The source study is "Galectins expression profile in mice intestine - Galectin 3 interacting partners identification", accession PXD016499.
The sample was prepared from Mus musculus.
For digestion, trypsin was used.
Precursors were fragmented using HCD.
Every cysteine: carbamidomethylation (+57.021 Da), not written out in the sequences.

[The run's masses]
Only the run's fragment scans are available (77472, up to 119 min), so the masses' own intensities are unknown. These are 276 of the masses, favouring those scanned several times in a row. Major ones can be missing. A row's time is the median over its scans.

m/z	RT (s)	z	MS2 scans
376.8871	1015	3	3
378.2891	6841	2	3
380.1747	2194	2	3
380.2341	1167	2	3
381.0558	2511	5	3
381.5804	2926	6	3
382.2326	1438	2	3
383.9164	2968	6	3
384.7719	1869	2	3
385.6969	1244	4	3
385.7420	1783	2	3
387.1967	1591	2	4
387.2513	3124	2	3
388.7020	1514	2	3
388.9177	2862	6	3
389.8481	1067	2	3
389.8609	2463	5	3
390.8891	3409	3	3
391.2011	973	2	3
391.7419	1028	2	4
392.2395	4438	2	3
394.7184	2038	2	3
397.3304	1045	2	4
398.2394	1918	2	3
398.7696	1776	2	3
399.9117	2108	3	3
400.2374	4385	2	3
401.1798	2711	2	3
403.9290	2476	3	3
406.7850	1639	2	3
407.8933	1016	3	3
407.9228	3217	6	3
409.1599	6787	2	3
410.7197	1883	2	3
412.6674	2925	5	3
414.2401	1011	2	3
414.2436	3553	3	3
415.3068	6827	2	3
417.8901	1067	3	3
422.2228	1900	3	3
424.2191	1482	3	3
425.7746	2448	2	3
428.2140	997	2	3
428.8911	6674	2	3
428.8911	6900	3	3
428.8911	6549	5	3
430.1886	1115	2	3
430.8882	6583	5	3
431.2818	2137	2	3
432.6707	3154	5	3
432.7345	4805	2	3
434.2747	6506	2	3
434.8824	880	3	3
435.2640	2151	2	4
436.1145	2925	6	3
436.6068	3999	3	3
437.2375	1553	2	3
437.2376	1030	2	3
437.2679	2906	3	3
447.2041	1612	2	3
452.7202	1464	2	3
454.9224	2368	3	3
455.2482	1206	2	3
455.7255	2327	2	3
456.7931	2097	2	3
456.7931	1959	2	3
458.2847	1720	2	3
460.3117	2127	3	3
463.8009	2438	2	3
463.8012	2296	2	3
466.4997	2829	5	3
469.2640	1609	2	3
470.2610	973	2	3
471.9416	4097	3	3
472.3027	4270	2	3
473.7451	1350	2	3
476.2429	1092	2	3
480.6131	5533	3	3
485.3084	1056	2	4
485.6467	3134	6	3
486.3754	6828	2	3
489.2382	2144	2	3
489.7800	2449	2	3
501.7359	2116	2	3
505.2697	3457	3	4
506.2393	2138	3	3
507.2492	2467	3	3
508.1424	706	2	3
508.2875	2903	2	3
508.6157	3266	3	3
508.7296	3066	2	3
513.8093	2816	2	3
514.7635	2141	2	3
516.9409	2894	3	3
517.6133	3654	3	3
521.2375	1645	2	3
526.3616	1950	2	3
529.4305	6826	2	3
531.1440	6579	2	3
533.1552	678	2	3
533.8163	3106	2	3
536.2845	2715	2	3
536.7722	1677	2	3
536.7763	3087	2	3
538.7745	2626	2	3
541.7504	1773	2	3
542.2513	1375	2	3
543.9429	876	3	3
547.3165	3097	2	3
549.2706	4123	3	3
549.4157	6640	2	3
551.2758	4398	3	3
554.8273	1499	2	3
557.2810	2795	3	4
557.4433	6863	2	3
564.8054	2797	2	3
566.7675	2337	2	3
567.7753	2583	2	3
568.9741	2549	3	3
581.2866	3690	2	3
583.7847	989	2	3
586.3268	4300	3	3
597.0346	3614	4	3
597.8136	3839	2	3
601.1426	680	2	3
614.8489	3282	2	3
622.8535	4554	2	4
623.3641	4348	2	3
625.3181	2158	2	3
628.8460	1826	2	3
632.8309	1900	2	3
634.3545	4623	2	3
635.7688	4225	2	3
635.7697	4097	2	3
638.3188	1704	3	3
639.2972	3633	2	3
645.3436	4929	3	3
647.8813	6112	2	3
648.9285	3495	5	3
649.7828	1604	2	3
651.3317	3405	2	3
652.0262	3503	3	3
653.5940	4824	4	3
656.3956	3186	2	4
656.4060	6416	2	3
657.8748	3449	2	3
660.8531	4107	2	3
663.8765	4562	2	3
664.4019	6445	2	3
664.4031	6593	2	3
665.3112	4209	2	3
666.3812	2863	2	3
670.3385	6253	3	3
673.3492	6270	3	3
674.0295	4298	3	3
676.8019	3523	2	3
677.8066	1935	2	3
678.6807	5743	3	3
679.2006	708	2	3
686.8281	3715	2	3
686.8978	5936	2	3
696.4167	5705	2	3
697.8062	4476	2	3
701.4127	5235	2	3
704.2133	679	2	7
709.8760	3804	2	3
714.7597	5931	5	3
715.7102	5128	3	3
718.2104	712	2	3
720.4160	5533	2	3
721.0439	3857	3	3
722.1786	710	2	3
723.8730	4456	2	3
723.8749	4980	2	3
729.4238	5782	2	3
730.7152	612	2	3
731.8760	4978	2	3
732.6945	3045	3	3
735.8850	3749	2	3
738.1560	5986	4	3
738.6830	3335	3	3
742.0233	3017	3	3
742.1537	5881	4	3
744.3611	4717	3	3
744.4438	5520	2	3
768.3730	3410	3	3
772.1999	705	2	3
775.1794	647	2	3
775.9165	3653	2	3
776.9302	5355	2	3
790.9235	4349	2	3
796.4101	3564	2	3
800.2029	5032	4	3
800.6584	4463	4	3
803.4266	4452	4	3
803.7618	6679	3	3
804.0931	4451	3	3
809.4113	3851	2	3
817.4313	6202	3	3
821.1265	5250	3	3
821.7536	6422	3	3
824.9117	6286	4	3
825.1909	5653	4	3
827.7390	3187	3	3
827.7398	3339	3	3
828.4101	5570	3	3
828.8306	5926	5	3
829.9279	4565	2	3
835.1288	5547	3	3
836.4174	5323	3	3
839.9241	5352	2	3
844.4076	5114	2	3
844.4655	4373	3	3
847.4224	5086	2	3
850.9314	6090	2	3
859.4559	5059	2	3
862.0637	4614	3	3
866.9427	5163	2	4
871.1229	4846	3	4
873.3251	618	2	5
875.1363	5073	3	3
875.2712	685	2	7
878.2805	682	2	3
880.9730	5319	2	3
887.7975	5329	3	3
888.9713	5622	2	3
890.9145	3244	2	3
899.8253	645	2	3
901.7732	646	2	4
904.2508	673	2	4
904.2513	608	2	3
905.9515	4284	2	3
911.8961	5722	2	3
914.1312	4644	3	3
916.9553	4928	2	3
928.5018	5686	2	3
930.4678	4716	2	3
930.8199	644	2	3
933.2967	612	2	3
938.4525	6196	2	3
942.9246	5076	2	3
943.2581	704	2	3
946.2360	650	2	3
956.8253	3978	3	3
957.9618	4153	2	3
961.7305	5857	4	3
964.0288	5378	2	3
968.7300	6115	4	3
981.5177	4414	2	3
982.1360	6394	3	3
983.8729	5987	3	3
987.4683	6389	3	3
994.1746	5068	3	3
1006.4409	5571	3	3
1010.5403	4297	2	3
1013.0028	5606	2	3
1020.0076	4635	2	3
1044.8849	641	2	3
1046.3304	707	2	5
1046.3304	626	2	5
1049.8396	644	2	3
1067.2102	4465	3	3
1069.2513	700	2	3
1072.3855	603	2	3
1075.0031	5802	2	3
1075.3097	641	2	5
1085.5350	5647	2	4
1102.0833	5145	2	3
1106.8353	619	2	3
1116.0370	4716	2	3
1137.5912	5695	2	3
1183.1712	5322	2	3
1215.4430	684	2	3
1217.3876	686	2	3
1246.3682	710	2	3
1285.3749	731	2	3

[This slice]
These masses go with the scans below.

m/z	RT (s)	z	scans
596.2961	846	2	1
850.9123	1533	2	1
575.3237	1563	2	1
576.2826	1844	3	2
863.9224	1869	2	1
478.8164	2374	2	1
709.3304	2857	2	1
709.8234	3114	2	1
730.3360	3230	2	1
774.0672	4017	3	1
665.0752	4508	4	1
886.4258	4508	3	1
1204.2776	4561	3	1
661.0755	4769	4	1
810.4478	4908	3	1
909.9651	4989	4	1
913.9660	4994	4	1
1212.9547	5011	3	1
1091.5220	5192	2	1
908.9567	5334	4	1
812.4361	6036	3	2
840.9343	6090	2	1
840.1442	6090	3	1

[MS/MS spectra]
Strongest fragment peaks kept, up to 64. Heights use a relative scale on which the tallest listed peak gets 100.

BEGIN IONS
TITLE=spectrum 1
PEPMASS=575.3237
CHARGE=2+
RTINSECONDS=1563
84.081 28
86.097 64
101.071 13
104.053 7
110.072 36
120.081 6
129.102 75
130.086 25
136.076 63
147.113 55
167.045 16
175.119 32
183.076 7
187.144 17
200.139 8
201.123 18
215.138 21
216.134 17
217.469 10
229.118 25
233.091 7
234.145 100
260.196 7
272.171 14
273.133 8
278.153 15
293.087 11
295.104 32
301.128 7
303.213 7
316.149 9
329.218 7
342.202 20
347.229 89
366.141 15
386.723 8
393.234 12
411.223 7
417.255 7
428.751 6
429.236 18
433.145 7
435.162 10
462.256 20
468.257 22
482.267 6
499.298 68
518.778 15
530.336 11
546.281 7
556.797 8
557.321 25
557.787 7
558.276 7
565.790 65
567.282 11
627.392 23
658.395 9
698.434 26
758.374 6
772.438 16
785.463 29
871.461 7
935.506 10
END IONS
Ranked matches:
1) LTYNQLNRK | firm
Marked peaks:
y1-H2O: 129.102
L/I immonium: 86.097
Y immonium: 136.076
y1: 147.113
K-NH3 immonium: 84.081
y1-NH3: 130.086
y7²⁺: 468.257
b2: 215.138
a2: 187.144
y6: 772.438
y8²⁺: 518.778
Q immonium: 101.071
y4: 530.336
y7: 935.506
y5: 658.395
y6²⁺: 386.723
y2: 303.213
y3: 417.255

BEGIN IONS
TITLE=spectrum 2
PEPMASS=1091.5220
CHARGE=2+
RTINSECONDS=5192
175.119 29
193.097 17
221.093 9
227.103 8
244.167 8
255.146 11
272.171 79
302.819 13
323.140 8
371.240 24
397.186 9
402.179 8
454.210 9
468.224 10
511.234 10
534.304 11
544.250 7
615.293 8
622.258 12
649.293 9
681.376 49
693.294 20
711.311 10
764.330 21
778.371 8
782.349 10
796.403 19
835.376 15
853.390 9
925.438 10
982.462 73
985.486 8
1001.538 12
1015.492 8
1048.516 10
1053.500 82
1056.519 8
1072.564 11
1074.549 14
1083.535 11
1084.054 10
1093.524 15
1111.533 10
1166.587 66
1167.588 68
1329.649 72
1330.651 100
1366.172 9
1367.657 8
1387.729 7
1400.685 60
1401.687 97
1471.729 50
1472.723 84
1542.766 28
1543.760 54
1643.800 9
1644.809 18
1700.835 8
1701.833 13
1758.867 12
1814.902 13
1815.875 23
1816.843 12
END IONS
Ranked matches:
1) GYFGGGTAAAYLAGEDFYVPR | good
Marked peaks:
y11+i: 1330.651
y12+i: 1401.687
y13+i: 1472.723
y9: 1053.500
y2: 272.171
y8: 982.462
y11: 1329.649
y10+i: 1167.588
y10: 1166.587
y12: 1400.685
y13: 1471.729
y5: 681.376
y1: 175.119
y14: 1542.766
y3: 371.240
b9-H2O: 764.330
b8-H2O: 693.294
y6: 796.403
a2: 193.097
b10-H2O: 835.376
y16+i: 1701.833
y18: 1814.902
b7-H2O: 622.258
y2-NH3: 255.146
y4: 534.304
y7: 925.438
b12-H2O: 1111.533
b9: 782.349
b8: 711.311
b10: 853.390
b2: 221.093
y15: 1643.800
y16: 1700.835

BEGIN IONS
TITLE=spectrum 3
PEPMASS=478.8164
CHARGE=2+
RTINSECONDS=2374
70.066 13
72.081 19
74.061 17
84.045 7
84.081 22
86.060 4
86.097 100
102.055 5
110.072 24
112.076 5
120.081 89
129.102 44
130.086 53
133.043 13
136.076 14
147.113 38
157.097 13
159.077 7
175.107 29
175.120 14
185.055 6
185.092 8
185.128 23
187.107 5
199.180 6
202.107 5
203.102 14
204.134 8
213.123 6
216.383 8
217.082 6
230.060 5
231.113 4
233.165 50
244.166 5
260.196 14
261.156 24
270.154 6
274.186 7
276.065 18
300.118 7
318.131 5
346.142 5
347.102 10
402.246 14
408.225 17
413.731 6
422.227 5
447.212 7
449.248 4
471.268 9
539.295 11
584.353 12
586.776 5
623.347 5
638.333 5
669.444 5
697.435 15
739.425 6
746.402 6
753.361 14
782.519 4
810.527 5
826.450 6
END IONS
Ranked matches:
1) KLARDLLK | speculative
2) RSNLLLLK | speculative
More than one sequence is compatible with the scan.
Marked peaks (best match):
L/I immonium: 86.097
y1-NH3: 130.086
y1-H2O: 129.102
y1: 147.113
K-NH3 immonium: 84.081
b6: 697.435
y2: 260.196
b5: 584.353
b7: 810.527
a6: 669.444
a7: 782.519

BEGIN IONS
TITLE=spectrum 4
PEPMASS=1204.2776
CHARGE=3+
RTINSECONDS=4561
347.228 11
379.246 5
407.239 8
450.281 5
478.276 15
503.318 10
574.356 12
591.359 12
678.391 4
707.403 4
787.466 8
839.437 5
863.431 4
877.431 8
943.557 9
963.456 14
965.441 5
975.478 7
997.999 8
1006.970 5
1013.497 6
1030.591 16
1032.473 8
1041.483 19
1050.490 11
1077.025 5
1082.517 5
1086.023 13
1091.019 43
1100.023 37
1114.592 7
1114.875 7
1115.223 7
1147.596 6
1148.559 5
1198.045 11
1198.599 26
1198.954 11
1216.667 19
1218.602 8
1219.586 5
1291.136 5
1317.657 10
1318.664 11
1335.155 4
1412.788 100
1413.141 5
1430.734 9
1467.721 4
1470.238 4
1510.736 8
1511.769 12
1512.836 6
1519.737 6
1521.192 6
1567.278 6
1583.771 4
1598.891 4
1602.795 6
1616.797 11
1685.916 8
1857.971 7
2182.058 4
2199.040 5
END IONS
Ranked matches:
1) LGVHALSCHGWVLGEHGDSSVPVWSGVNVAGVSLK | firm
Marked peaks:
y14: 1412.788
b21-H2O²⁺: 1091.019
b21²⁺: 1100.023
p-NH3³⁺: 1198.599
y12: 1216.667
b20-H2O²⁺: 1041.483
y11: 1030.591
b5: 478.276
b18²⁺: 963.456
b6: 591.359
y6: 574.356
y3: 347.228
y26²⁺: 1318.664
b15: 1616.797
b20²⁺: 1050.490
b12: 1317.657
y5: 503.318
b13: 1430.734
y10: 943.557
b4: 407.239
y17: 1685.916
y29²⁺: 1510.736
y8: 787.466
b16²⁺: 877.431
y19: 1857.971
b9: 975.478
y31²⁺: 1602.795
y30²⁺: 1567.278
y23²⁺: 1147.596
b19²⁺: 1006.970
b22²⁺: 1148.559
b21: 2199.040
a5: 450.281
a4: 379.246
b7: 678.391
y16: 1598.891

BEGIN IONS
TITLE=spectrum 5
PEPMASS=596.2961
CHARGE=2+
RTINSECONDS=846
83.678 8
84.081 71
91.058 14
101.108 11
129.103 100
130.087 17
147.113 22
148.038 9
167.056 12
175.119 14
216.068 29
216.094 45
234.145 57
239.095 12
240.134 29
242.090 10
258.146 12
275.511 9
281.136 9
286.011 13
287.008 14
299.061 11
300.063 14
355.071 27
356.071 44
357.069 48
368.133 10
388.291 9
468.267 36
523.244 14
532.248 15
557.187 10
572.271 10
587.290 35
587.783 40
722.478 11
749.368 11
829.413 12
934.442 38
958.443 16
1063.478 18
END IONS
Ranked matches:
1) KEGQEKEESK | firm
Marked peaks:
y1-H2O: 129.103
K-NH3 immonium: 84.081
y2: 234.145
p-NH3²⁺: 587.783
y8: 934.442
p-H2O²⁺: 587.290
b2-H2O: 240.134
y1: 147.113
y9: 1063.478
y1-NH3: 130.087
b8: 958.443
y9²⁺: 532.248
b9²⁺: 523.244
b2: 258.146
b7: 829.413
a1: 101.108
y6: 749.368
b5: 572.271

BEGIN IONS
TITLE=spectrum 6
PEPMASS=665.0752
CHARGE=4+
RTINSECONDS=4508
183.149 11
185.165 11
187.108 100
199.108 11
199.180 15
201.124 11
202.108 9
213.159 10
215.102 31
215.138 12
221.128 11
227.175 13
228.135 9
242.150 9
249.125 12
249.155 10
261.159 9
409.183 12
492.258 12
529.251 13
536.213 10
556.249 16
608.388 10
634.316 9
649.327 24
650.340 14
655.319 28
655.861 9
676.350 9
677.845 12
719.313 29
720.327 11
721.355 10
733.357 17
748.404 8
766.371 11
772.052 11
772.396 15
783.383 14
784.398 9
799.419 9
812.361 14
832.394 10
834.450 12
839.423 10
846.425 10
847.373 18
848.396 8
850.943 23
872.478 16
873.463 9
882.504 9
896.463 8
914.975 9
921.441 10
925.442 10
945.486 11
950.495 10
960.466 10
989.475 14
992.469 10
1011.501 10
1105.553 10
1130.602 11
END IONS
Ranked matches:
1) DVEPPEHFILKNYDIQYFSM(ox)R | good
Marked peaks:
a2: 187.108
b2: 215.102
y5: 719.313
y5-CH4SO: 655.319
y6: 847.373
y4: 556.249
b13-NH3²⁺: 783.383
y8-H2O²⁺: 529.251
y4-CH4SO: 492.258
y3: 409.183
y18³⁺: 772.052
y7: 960.466
y7-CH4SO: 896.463

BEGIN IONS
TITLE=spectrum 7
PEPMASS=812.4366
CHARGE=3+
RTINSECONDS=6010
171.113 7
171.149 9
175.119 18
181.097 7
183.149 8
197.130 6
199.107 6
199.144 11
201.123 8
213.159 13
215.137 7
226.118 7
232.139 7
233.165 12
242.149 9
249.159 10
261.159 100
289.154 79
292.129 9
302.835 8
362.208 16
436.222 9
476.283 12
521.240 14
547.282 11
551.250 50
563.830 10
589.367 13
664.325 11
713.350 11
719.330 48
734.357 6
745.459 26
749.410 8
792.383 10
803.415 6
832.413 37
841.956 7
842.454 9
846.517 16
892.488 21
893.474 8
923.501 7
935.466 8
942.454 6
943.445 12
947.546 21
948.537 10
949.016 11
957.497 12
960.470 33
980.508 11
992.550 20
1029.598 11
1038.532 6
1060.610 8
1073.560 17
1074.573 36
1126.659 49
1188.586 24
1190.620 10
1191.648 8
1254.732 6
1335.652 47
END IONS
Ranked matches:
1) (ac)-VFYSITGQGADKPPVGVFIIER | speculative
Marked peaks:
a2: 261.159
b2: 289.154
y10: 1126.659
y17²⁺: 892.488
y19²⁺: 992.550
y1: 175.119
b4-H2O: 521.240
y9: 1029.598
y18²⁺: 949.016
y10²⁺: 563.830
b7-H2O: 792.383
y16²⁺+i: 842.454
y14²⁺: 749.410
y16²⁺: 841.956
y11: 1254.732

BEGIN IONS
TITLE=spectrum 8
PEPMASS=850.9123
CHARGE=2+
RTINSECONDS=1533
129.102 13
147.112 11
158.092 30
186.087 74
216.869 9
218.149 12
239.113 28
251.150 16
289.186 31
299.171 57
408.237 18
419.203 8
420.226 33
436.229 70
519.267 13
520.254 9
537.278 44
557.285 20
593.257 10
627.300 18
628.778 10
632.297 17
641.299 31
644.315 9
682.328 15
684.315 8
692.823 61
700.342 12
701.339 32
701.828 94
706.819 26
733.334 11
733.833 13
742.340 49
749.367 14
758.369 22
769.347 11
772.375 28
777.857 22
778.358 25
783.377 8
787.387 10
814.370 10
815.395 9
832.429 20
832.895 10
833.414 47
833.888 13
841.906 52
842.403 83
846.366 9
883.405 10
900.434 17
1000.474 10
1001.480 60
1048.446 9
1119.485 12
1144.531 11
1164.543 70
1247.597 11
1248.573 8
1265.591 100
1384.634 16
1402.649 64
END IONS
Ranked matches:
1) NAIHTYTQAGSHMAAK | firm
Marked peaks:
y12: 1265.591
y13²⁺: 701.828
p-NH3²⁺: 842.403
b2: 186.087
b4: 436.229
y11: 1164.543
y13: 1402.649
y13-H2O²⁺: 692.823
y10: 1001.480
b3: 299.171
p-H2O²⁺: 841.906
b14²⁺: 742.340
b5: 537.278
y4: 420.226
y7: 701.339
b12²⁺: 641.299
y3: 289.186
a2: 158.092
internal HT: 239.113
y8: 772.375
b13²⁺: 706.819
b15²⁺+i: 778.358
y14²⁺: 758.369
b15²⁺: 777.857
y5: 557.285
a4: 408.237
b12-H2O²⁺: 632.297
y9: 900.434
y13-H2O: 1384.634
internal IH: 251.150
b6-H2O: 682.328
y14-H2O²⁺: 749.367
b14-H2O²⁺+i: 733.833
b5-H2O: 519.267
y1-H2O: 129.102
y2: 218.149
b6: 700.342
y1: 147.112
b14-H2O²⁺: 733.334
b11: 1144.531
b15-NH3²⁺: 769.347
b9: 1000.474
y9-NH3: 883.405
b5-NH3: 520.254
y6: 644.315
b7-H2O: 783.377
y7-NH3: 684.315
y12-NH3: 1248.573
b4-NH3: 419.203

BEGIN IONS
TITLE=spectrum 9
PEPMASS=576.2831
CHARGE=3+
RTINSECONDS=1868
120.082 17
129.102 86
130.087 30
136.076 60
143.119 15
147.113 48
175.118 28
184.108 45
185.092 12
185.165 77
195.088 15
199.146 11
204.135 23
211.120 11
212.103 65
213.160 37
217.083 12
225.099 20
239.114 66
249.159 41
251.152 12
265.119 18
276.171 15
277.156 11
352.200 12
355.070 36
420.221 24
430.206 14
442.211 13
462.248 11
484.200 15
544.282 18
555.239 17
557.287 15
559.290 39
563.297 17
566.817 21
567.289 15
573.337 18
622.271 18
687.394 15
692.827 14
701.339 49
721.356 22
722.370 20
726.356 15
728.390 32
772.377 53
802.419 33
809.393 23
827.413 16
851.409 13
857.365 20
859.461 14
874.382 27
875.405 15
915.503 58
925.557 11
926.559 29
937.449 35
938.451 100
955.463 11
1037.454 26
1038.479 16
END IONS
Compared with scan 8, this peptide measures about 26.02 Da heavier. The peaks in common include that scan's y1, y5, y7 and y8. Moved by the same mass: that scan's b2 to 212.103, b4 to 462.248, b5 to 563.297, b6 to 726.356.
Ranked matches:
1) (+26)-NAIHTYTQAGSHMAAK | fair
Marked peaks:
y1-H2O: 129.102
b2: 212.103
Y immonium: 136.076
y8: 772.377
y7: 701.339
y1: 147.113
a2: 184.108
b8-H2O: 937.449
y1-NH3: 130.087
b7-H2O: 809.393
b5: 563.297
y5: 557.287
b6: 726.356
y13-H2O²⁺: 692.827
y9-NH3²⁺: 442.211
internal IHT: 352.200
b4: 462.248
b8: 955.463

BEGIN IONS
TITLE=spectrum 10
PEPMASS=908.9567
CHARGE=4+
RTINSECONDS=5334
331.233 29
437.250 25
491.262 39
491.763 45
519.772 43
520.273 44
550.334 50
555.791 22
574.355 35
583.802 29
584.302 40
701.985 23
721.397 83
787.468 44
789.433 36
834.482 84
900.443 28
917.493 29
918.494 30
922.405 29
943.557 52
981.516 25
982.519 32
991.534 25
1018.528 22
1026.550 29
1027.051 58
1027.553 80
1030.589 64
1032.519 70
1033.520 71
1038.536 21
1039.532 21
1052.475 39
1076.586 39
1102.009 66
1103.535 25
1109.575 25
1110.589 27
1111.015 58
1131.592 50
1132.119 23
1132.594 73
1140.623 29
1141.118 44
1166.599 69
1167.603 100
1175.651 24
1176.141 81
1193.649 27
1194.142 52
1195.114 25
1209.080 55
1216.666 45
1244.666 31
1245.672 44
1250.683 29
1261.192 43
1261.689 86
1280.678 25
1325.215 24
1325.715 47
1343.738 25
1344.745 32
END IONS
Ranked matches:
1) LGVHALSCHGWVLGEHGDSSVPVWSGVNVAGVSLK with a sodium ion in place of a proton (+21.982 Da) (unlocalised) | tentative
Marked peaks:
b21-H2O²⁺: 1102.009
y11: 1030.589
b21²⁺: 1111.015
b23²⁺: 1209.080
y10: 943.557
y12: 1216.666
y8: 787.468
b20-H2O²⁺: 1052.475
y6: 574.355

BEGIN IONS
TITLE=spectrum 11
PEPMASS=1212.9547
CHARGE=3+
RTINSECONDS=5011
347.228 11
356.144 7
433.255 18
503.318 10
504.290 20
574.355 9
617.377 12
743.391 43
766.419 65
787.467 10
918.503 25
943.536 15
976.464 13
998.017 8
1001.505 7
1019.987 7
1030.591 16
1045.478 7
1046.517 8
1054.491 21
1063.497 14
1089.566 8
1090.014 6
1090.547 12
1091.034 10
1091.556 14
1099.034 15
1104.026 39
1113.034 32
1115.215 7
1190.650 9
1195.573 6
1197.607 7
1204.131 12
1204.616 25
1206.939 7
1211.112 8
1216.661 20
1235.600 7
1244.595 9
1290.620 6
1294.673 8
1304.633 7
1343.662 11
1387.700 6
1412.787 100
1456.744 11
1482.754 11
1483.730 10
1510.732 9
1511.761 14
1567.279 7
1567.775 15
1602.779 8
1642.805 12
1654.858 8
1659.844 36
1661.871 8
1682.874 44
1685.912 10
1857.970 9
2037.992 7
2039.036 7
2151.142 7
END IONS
Against scan 4, this peptide measures about 26.03 Da heavier. Recurring here: scan 4's y11, y12, y14, y17, y19, y29²⁺, y30²⁺ and y31²⁺. Moved by the same mass: scan 4's b6 to 617.377, b9 to 1001.505, b12 to 1343.662, b13 to 1456.744, b15 to 1642.805.
Ranked matches:
1) (+26)-LGVHALSCHGWVLGEHGDSSVPVWSGVNVAGVSLK | fair
Marked peaks:
y14: 1412.787
b21-H2O²⁺: 1104.026
b21²⁺: 1113.034
b20-H2O²⁺: 1054.491
b5: 504.290
y12: 1216.661
b4: 433.255
y11: 1030.591
b30²⁺: 1567.775
b20²⁺: 1063.497
b18²⁺: 976.464
b15: 1642.805
b6: 617.377
y3: 347.228
b13: 1456.744
b12: 1343.662
y8: 787.467
y17: 1685.912
y22²⁺: 1091.034
y5: 503.318
y6: 574.355
y29²⁺: 1510.732
y19: 1857.970
b11: 1244.595
y31²⁺: 1602.779
y20²⁺: 998.017
y30²⁺: 1567.279
b9: 1001.505
b19²⁺: 1019.987
p-H2O³⁺: 1206.939

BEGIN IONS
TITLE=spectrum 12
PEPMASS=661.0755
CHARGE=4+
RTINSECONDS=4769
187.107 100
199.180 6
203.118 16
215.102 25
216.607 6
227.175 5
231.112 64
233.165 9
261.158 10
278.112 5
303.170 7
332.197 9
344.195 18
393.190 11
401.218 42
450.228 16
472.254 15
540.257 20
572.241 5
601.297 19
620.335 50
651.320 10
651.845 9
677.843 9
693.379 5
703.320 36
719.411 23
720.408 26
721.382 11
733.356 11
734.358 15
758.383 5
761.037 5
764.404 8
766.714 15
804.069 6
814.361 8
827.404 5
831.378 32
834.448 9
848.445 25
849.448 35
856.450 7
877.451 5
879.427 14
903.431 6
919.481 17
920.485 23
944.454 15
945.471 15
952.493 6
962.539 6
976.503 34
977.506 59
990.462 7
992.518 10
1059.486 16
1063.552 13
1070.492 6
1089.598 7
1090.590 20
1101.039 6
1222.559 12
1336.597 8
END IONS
Relative to scan 6, the neutral mass is about 16.00 Da lighter. Recurring here: scan 6's b2. Shifted by that mass: scan 6's y3 to 393.190, y4 to 540.257, y5 to 703.320, y6 to 831.378, y7 to 944.454.
Ranked matches:
1) DVEPPEHFILKNYDIQYFSMR | firm
Marked peaks:
a2: 187.107
y5: 703.320
y6: 831.378
b2: 215.102
y4: 540.257
y8: 1059.486
y17³⁺: 734.358
y7: 944.454
y18³⁺: 766.714
y9: 1222.559
y3: 393.190
y6-NH3: 814.361
y10: 1336.597
y17²⁺: 1101.039

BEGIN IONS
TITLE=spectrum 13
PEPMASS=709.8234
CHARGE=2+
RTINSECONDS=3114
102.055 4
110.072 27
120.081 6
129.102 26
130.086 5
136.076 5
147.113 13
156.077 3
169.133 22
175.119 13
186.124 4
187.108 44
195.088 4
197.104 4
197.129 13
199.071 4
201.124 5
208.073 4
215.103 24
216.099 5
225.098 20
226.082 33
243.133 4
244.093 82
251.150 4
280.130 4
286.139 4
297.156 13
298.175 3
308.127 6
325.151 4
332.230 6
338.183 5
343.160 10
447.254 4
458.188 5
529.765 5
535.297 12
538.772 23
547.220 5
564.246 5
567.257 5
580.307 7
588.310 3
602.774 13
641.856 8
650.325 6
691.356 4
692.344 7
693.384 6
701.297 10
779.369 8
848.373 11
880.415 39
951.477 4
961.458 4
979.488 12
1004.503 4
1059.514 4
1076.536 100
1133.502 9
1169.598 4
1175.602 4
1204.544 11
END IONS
Ranked matches:
1) DVAGDIFHQQ(deam)CK | fair
2) DVAGDIFHQ(deam)QCK | speculative
The doubt is over which residue is modified.
Marked peaks (best match):
internal AGD: 244.093
a2: 187.108
H immonium: 110.072
y1-H2O: 129.102
b2: 215.103
y10²⁺: 602.774
y1: 147.113
y6: 848.373
y10: 1204.544
b4: 343.160
y5: 701.297
y9: 1133.502
F immonium: 120.081
y1-NH3: 130.086
y9²⁺: 567.257
y4-NH3: 547.220
y4: 564.246
b5: 458.188
b3: 286.139
b4-H2O: 325.151
y7: 961.458

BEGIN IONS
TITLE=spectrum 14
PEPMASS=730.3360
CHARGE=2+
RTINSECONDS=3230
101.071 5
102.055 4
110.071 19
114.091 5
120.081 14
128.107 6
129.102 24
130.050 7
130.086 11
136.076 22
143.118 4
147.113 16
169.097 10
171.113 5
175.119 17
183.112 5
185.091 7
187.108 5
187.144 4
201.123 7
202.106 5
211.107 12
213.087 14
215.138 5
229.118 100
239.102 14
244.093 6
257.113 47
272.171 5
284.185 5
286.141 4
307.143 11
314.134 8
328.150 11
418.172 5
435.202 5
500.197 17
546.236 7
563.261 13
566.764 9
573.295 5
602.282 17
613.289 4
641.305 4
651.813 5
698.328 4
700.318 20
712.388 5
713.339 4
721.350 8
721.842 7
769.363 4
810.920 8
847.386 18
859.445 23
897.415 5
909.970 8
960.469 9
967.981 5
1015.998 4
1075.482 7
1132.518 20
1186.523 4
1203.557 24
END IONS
Ranked matches:
1) (ac)-DVAGDIFHQQCK | good
Marked peaks:
a2: 229.118
b2: 257.113
y1-H2O: 129.102
y10: 1203.557
y9: 1132.518
y5: 700.318
H immonium: 110.071
y6: 847.386
b5: 500.197
y10²⁺: 602.282
y1: 147.113
F immonium: 120.081
b2-H2O: 239.102
y4: 563.261
b3: 328.150
y2: 307.143
y1-NH3: 130.086
y7: 960.469
y9²⁺: 566.764
y4-NH3: 546.236
a1: 130.050
internal AGD: 244.093
y3: 435.202
internal VA: 171.113
y11²⁺: 651.813
b8: 897.415
Q immonium: 101.071
y3-NH3: 418.172
internal GDI: 286.141
y10-NH3: 1186.523
internal VA-CO: 143.118

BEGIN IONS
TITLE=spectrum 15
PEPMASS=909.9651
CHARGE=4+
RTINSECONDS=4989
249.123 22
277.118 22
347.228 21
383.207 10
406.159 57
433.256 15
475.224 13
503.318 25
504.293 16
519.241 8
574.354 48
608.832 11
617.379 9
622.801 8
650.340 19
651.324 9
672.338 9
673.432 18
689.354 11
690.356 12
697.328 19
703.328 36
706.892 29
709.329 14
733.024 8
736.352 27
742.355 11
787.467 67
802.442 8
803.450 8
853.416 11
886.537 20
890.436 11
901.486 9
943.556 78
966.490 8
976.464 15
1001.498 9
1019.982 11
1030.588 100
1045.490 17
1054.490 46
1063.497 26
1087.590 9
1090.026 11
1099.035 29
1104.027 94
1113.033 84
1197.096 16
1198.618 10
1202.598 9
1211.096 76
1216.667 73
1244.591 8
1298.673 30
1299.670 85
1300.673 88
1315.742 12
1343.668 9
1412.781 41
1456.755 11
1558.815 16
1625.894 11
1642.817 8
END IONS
Ranked matches:
1) (+26)-LGVHALSCHGWVLGEHGDSSVPVWSGVNVAGVSLK | speculative
Marked peaks:
y11: 1030.588
b21-H2O²⁺: 1104.027
b21²⁺: 1113.033
y10: 943.556
b23²⁺: 1211.096
y12: 1216.667
y8: 787.467
y6: 574.354
b20-H2O²⁺: 1054.490
y14: 1412.781
y14²⁺: 706.892
b20²⁺: 1063.497
y5: 503.318
y3: 347.228
y9: 886.537
y7: 673.432
b5: 504.293
b18²⁺: 976.464
b4: 433.256
b20³⁺: 709.329
y13: 1315.742
b13: 1456.755
b16²⁺: 890.436
b21³⁺: 742.355
b19²⁺: 1019.982
y12²⁺: 608.832
internal PVW: 383.207
b12²⁺: 672.338
b6: 617.379
b9: 1001.498
b12: 1343.668
b11²⁺: 622.801
b11: 1244.591
b15: 1642.817

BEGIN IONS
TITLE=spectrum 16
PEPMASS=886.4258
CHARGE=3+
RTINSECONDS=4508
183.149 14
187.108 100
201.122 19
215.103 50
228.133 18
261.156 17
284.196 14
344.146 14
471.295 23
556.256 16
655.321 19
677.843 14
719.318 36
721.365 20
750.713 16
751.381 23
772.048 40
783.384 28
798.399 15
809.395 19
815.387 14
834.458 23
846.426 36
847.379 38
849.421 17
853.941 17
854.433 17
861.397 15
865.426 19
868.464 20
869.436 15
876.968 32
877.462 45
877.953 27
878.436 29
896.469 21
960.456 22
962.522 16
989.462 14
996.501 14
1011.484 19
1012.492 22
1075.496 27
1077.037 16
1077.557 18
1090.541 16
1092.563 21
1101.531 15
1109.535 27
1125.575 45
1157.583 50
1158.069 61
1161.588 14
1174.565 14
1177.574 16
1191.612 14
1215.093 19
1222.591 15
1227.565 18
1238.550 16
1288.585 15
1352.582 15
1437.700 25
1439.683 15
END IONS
The same neutral mass as scan 6, in a different charge state and at about the same time. Shared peaks include that scan's b2, y4, y5, y6, y7 and y18³⁺.
Ranked matches:
1) DVEPPEHFILKNYDIQYFSM(ox)R | firm
Marked peaks:
a2: 187.108
y18²⁺: 1157.583
b2: 215.103
y18-CH4SO²⁺: 1125.575
y18³⁺: 772.048
y6: 847.379
y5: 719.318
b13-NH3²⁺: 783.384
y8: 1075.496
y7: 960.456
y7-CH4SO: 896.469
internal PPEHFI: 721.365
y5-CH4SO: 655.321
b14²⁺: 849.421
y13²⁺: 853.941
y4: 556.256
b10: 1177.574
y9: 1238.550
y10: 1352.582
b3: 344.146

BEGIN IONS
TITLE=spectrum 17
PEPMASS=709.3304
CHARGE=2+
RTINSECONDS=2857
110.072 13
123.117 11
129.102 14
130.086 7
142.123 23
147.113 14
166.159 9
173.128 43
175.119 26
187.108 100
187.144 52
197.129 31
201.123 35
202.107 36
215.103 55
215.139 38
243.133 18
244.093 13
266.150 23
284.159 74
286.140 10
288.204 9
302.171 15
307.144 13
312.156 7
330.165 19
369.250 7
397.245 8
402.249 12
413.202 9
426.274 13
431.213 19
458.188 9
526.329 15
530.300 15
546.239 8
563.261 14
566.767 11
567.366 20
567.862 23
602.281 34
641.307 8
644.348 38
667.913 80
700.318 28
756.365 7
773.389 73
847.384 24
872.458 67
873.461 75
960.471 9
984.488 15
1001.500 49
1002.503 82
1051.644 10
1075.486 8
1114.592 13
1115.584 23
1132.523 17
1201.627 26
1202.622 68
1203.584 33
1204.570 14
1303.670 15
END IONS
Compared with scan 14, the neutral mass is about 42.01 Da lighter. Shared peaks include scan 14's y2, y4, y5, y6, y7, y9, y9²⁺ and y10²⁺. Moved by the same mass: scan 14's b2 to 215.103, b3 to 286.140, b5 to 458.188.
Ranked matches:
1) DVAGDIFHQQCK | firm
Marked peaks:
a2: 187.108
b2: 215.103
y10²⁺: 602.281
y5: 700.318
y6: 847.384
y9: 1132.523
y1-H2O: 129.102
y1: 147.113
y4: 563.261
internal AGD: 244.093
H immonium: 110.072
y2: 307.144
y9²⁺: 566.767
b3: 286.140
y7: 960.471
b5: 458.188
y4-NH3: 546.239
y8: 1075.486
y1-NH3: 130.086
Probably mixed in: ITSLEVENQNLR [z=2] - y1 175.119, b2 215.139, y2 288.204, b3 302.171, y3 402.249, y5 644.348, y6 773.389, y7 872.458, y8 1001.500, y9 1114.592

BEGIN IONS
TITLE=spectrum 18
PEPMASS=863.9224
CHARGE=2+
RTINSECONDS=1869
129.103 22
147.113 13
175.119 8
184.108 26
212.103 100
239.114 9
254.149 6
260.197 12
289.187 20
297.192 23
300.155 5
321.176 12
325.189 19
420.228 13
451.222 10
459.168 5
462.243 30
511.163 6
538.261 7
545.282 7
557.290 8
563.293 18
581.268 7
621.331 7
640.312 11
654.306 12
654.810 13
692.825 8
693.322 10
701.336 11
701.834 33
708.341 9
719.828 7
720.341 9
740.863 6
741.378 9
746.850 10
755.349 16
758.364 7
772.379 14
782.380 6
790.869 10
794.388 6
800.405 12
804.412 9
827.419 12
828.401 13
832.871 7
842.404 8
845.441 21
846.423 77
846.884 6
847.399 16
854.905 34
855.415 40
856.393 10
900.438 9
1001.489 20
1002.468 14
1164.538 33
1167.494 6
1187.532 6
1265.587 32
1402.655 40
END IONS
Relative to scan 8, this peptide measures about 26.02 Da heavier. Recurring here: scan 8's y8, y9, y10, y11, y12, y13, y13²⁺ and y14²⁺. Moved by the same mass, divided by the ion's charge: scan 8's b2 to 212.103, b3 to 325.189, b4 to 462.243, b5 to 563.293, b12²⁺ to 654.306.
Ranked matches:
1) (+26)-NAIHTYTQAGSHMAAK | good
Marked peaks:
b2: 212.103
p-NH3²⁺: 855.415
y13: 1402.655
p-H2O²⁺: 854.905
y13²⁺: 701.834
y11: 1164.538
y12: 1265.587
b4: 462.243
a2: 184.108
a3: 297.192
y1-H2O: 129.103
y10: 1001.489
y3: 289.187
b3: 325.189
b5: 563.293
b14²⁺: 755.349
y8: 772.379
y4: 420.228
y1: 147.113
b12²⁺+i: 654.810
b7: 827.419
b12²⁺: 654.306
y7: 701.336
b14-NH3²⁺: 746.850
b15²⁺: 790.869
y13-NH3²⁺: 693.322
y9: 900.438
internal HT: 239.114
b6-H2O: 708.341
y13-H2O²⁺: 692.825
y5: 557.290
b13²⁺: 719.828
y14²⁺: 758.364
b5-H2O: 545.282

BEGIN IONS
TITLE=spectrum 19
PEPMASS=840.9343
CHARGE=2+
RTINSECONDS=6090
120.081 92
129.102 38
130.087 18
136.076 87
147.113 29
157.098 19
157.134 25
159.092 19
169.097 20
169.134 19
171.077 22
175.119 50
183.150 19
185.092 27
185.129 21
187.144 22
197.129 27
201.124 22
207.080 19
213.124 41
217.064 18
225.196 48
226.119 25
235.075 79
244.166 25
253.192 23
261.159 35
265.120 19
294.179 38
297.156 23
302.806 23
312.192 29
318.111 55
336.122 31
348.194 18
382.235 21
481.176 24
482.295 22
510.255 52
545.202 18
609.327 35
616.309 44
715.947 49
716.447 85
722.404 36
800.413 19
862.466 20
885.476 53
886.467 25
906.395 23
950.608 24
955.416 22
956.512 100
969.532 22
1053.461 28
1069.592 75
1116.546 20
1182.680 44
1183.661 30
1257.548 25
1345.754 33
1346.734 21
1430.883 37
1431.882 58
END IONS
Ranked matches:
1) M(ox)STYLLAYIVSEFK | firm
Marked peaks:
y8: 956.512
F immonium: 120.081
Y immonium: 136.076
b2: 235.075
y9: 1069.592
b3-H2O: 318.111
y7: 885.476
y4: 510.255
y10: 1182.680
y1-H2O: 129.102
y2: 294.179
y6: 722.404
y5: 609.327
y11: 1345.754
b3: 336.122
y1: 147.113
internal LA-CO: 157.134
b4-H2O: 481.176
b2-CH4SO: 171.077
internal LA: 185.129
a2: 207.080
internal TY: 265.120
b2-H2O: 217.064
internal LAY: 348.194
y1-NH3: 130.087

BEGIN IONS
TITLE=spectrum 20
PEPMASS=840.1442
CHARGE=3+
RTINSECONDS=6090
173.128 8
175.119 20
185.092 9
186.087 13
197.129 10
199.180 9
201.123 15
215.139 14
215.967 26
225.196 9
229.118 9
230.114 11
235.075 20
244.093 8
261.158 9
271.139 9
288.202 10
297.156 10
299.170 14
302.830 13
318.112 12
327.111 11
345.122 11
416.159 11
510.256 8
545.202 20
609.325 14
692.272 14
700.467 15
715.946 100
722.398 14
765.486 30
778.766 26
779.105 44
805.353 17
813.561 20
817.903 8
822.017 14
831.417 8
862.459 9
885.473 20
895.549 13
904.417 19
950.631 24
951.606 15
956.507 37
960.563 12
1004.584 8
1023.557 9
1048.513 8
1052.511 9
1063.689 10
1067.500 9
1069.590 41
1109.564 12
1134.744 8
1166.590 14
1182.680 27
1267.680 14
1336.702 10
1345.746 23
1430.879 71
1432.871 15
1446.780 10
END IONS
Ranked matches:
1) IAPSCAEFLVPAQALHLTVVLLR | firm
Marked peaks:
y13²⁺: 715.946
y13: 1430.879
y21³⁺+i: 779.105
y14²⁺: 765.486
y21³⁺: 778.766
y8: 950.631
y7: 813.561
internal PSCAE: 545.202
y1: 175.119
y6: 700.467
internal PSCAEF: 692.272
y15²⁺: 822.017
y16²⁺: 895.549
internal PSC-H2O: 327.111
internal PSC: 345.122
internal APSC: 416.159
y2: 288.202
y9: 1063.689
internal PAQ: 297.156
internal AQA: 271.139
y10: 1134.744
Probably mixed in: M(ox)STYLLAYIVSEFK [z=2] - b2 235.075, y4 510.256, y5 609.325, y7 885.473, y8 956.507, y9 1069.590, y10 1182.680, y11 1345.746, y12 1446.780

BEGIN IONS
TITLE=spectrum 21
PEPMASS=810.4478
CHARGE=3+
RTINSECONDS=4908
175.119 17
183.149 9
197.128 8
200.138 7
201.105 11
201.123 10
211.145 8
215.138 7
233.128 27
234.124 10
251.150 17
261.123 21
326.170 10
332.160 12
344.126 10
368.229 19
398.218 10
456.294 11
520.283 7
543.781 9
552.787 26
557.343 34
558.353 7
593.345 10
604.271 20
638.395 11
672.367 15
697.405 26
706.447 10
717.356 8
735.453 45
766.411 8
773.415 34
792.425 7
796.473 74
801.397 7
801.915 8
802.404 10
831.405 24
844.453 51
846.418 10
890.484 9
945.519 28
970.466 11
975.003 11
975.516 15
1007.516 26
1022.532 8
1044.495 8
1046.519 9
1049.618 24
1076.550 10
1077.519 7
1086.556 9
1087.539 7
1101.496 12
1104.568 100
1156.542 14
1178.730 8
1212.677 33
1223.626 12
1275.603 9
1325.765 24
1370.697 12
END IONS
Ranked matches:
1) VYIIAHVPVGYLPYATDTPAIR | firm
Marked peaks:
y10: 1104.568
b7: 796.473
y8: 844.453
y7: 773.415
y5: 557.343
b11: 1212.677
internal PY-CO: 233.128
y10²⁺: 552.787
b6: 697.405
y9: 1007.516
b12: 1325.765
b10: 1049.618
internal PY: 261.123
y1: 175.119
y6: 672.367
internal PYA: 332.160
y4: 456.294
internal LP-CO: 183.149
y10-H2O: 1086.556
y10-H2O²⁺: 543.781
internal LP: 211.145
internal VP: 197.128
y10-NH3: 1087.539

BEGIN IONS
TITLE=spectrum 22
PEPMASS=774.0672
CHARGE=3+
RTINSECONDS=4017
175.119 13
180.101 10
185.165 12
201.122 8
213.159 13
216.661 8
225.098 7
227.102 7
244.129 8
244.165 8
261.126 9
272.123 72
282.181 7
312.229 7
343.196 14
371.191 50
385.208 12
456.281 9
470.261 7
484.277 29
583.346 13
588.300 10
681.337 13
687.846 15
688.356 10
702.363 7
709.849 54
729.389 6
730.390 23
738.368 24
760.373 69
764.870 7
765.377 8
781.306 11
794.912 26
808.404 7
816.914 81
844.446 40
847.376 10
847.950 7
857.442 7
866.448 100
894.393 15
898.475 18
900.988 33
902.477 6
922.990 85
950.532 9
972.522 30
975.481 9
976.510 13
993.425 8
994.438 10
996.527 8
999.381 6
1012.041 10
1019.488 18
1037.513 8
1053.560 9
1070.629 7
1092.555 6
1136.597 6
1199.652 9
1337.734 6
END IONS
Ranked matches:
1) GRDPTSESYKEDAELLLQIR | tentative
Marked peaks:
y1: 175.119
y10: 1199.652
y17²⁺: 996.527
b9: 993.425
y9: 1070.629

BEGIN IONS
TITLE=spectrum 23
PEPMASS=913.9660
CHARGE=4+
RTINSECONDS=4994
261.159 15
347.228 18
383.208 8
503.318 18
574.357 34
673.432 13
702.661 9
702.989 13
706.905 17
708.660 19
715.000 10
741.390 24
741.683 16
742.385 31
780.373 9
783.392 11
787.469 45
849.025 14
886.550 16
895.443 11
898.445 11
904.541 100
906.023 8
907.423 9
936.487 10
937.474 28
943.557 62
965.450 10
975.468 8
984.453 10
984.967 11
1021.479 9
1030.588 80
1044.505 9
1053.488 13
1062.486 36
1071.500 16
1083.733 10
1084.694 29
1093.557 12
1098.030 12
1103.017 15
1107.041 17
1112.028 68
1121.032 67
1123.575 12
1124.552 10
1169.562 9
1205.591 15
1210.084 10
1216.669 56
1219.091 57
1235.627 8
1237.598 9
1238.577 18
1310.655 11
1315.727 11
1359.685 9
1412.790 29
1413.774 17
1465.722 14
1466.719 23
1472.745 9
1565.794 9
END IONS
Ranked matches: unknown

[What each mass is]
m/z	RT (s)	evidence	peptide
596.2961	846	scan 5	KEGQEKEESK
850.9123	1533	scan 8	NAIHTYTQAGSHMAAK
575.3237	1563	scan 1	LTYNQLNRK
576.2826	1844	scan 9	(+26)-NAIHTYTQAGSHMAAK (uncertain)
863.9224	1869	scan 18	(+26)-NAIHTYTQAGSHMAAK
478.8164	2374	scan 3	KLARDLLK (only a guess)
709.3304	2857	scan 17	DVAGDIFHQQCK
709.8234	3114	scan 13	DVAGDIFHQQ(deam)CK (site uncertain)
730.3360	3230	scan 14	(ac)-DVAGDIFHQQCK
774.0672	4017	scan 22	GRDPTSESYKEDAELLLQIR (only a guess)
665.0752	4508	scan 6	DVEPPEHFILKNYDIQYFSM(ox)R
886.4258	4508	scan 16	DVEPPEHFILKNYDIQYFSM(ox)R
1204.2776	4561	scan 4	LGVHALSCHGWVLGEHGDSSVPVWSGVNVAGVSLK
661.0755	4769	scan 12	DVEPPEHFILKNYDIQYFSMR
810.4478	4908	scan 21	VYIIAHVPVGYLPYATDTPAIR
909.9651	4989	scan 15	(+26)-LGVHALSCHGWVLGEHGDSSVPVWSGVNVAGVSLK (only a guess)
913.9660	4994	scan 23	unassigned
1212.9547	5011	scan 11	(+26)-LGVHALSCHGWVLGEHGDSSVPVWSGVNVAGVSLK (uncertain)
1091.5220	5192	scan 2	GYFGGGTAAAYLAGEDFYVPR
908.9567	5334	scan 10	LGVHALSCHGWVLGEHGDSSVPVWSGVNVAGVSLK with a sodium ion in place of a proton (+21.982 Da) (unlocalised) (only a guess)
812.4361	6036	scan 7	(ac)-VFYSITGQGADKPPVGVFIIER (only a guess)
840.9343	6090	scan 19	M(ox)STYLLAYIVSEFK
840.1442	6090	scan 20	IAPSCAEFLVPAQALHLTVVLLR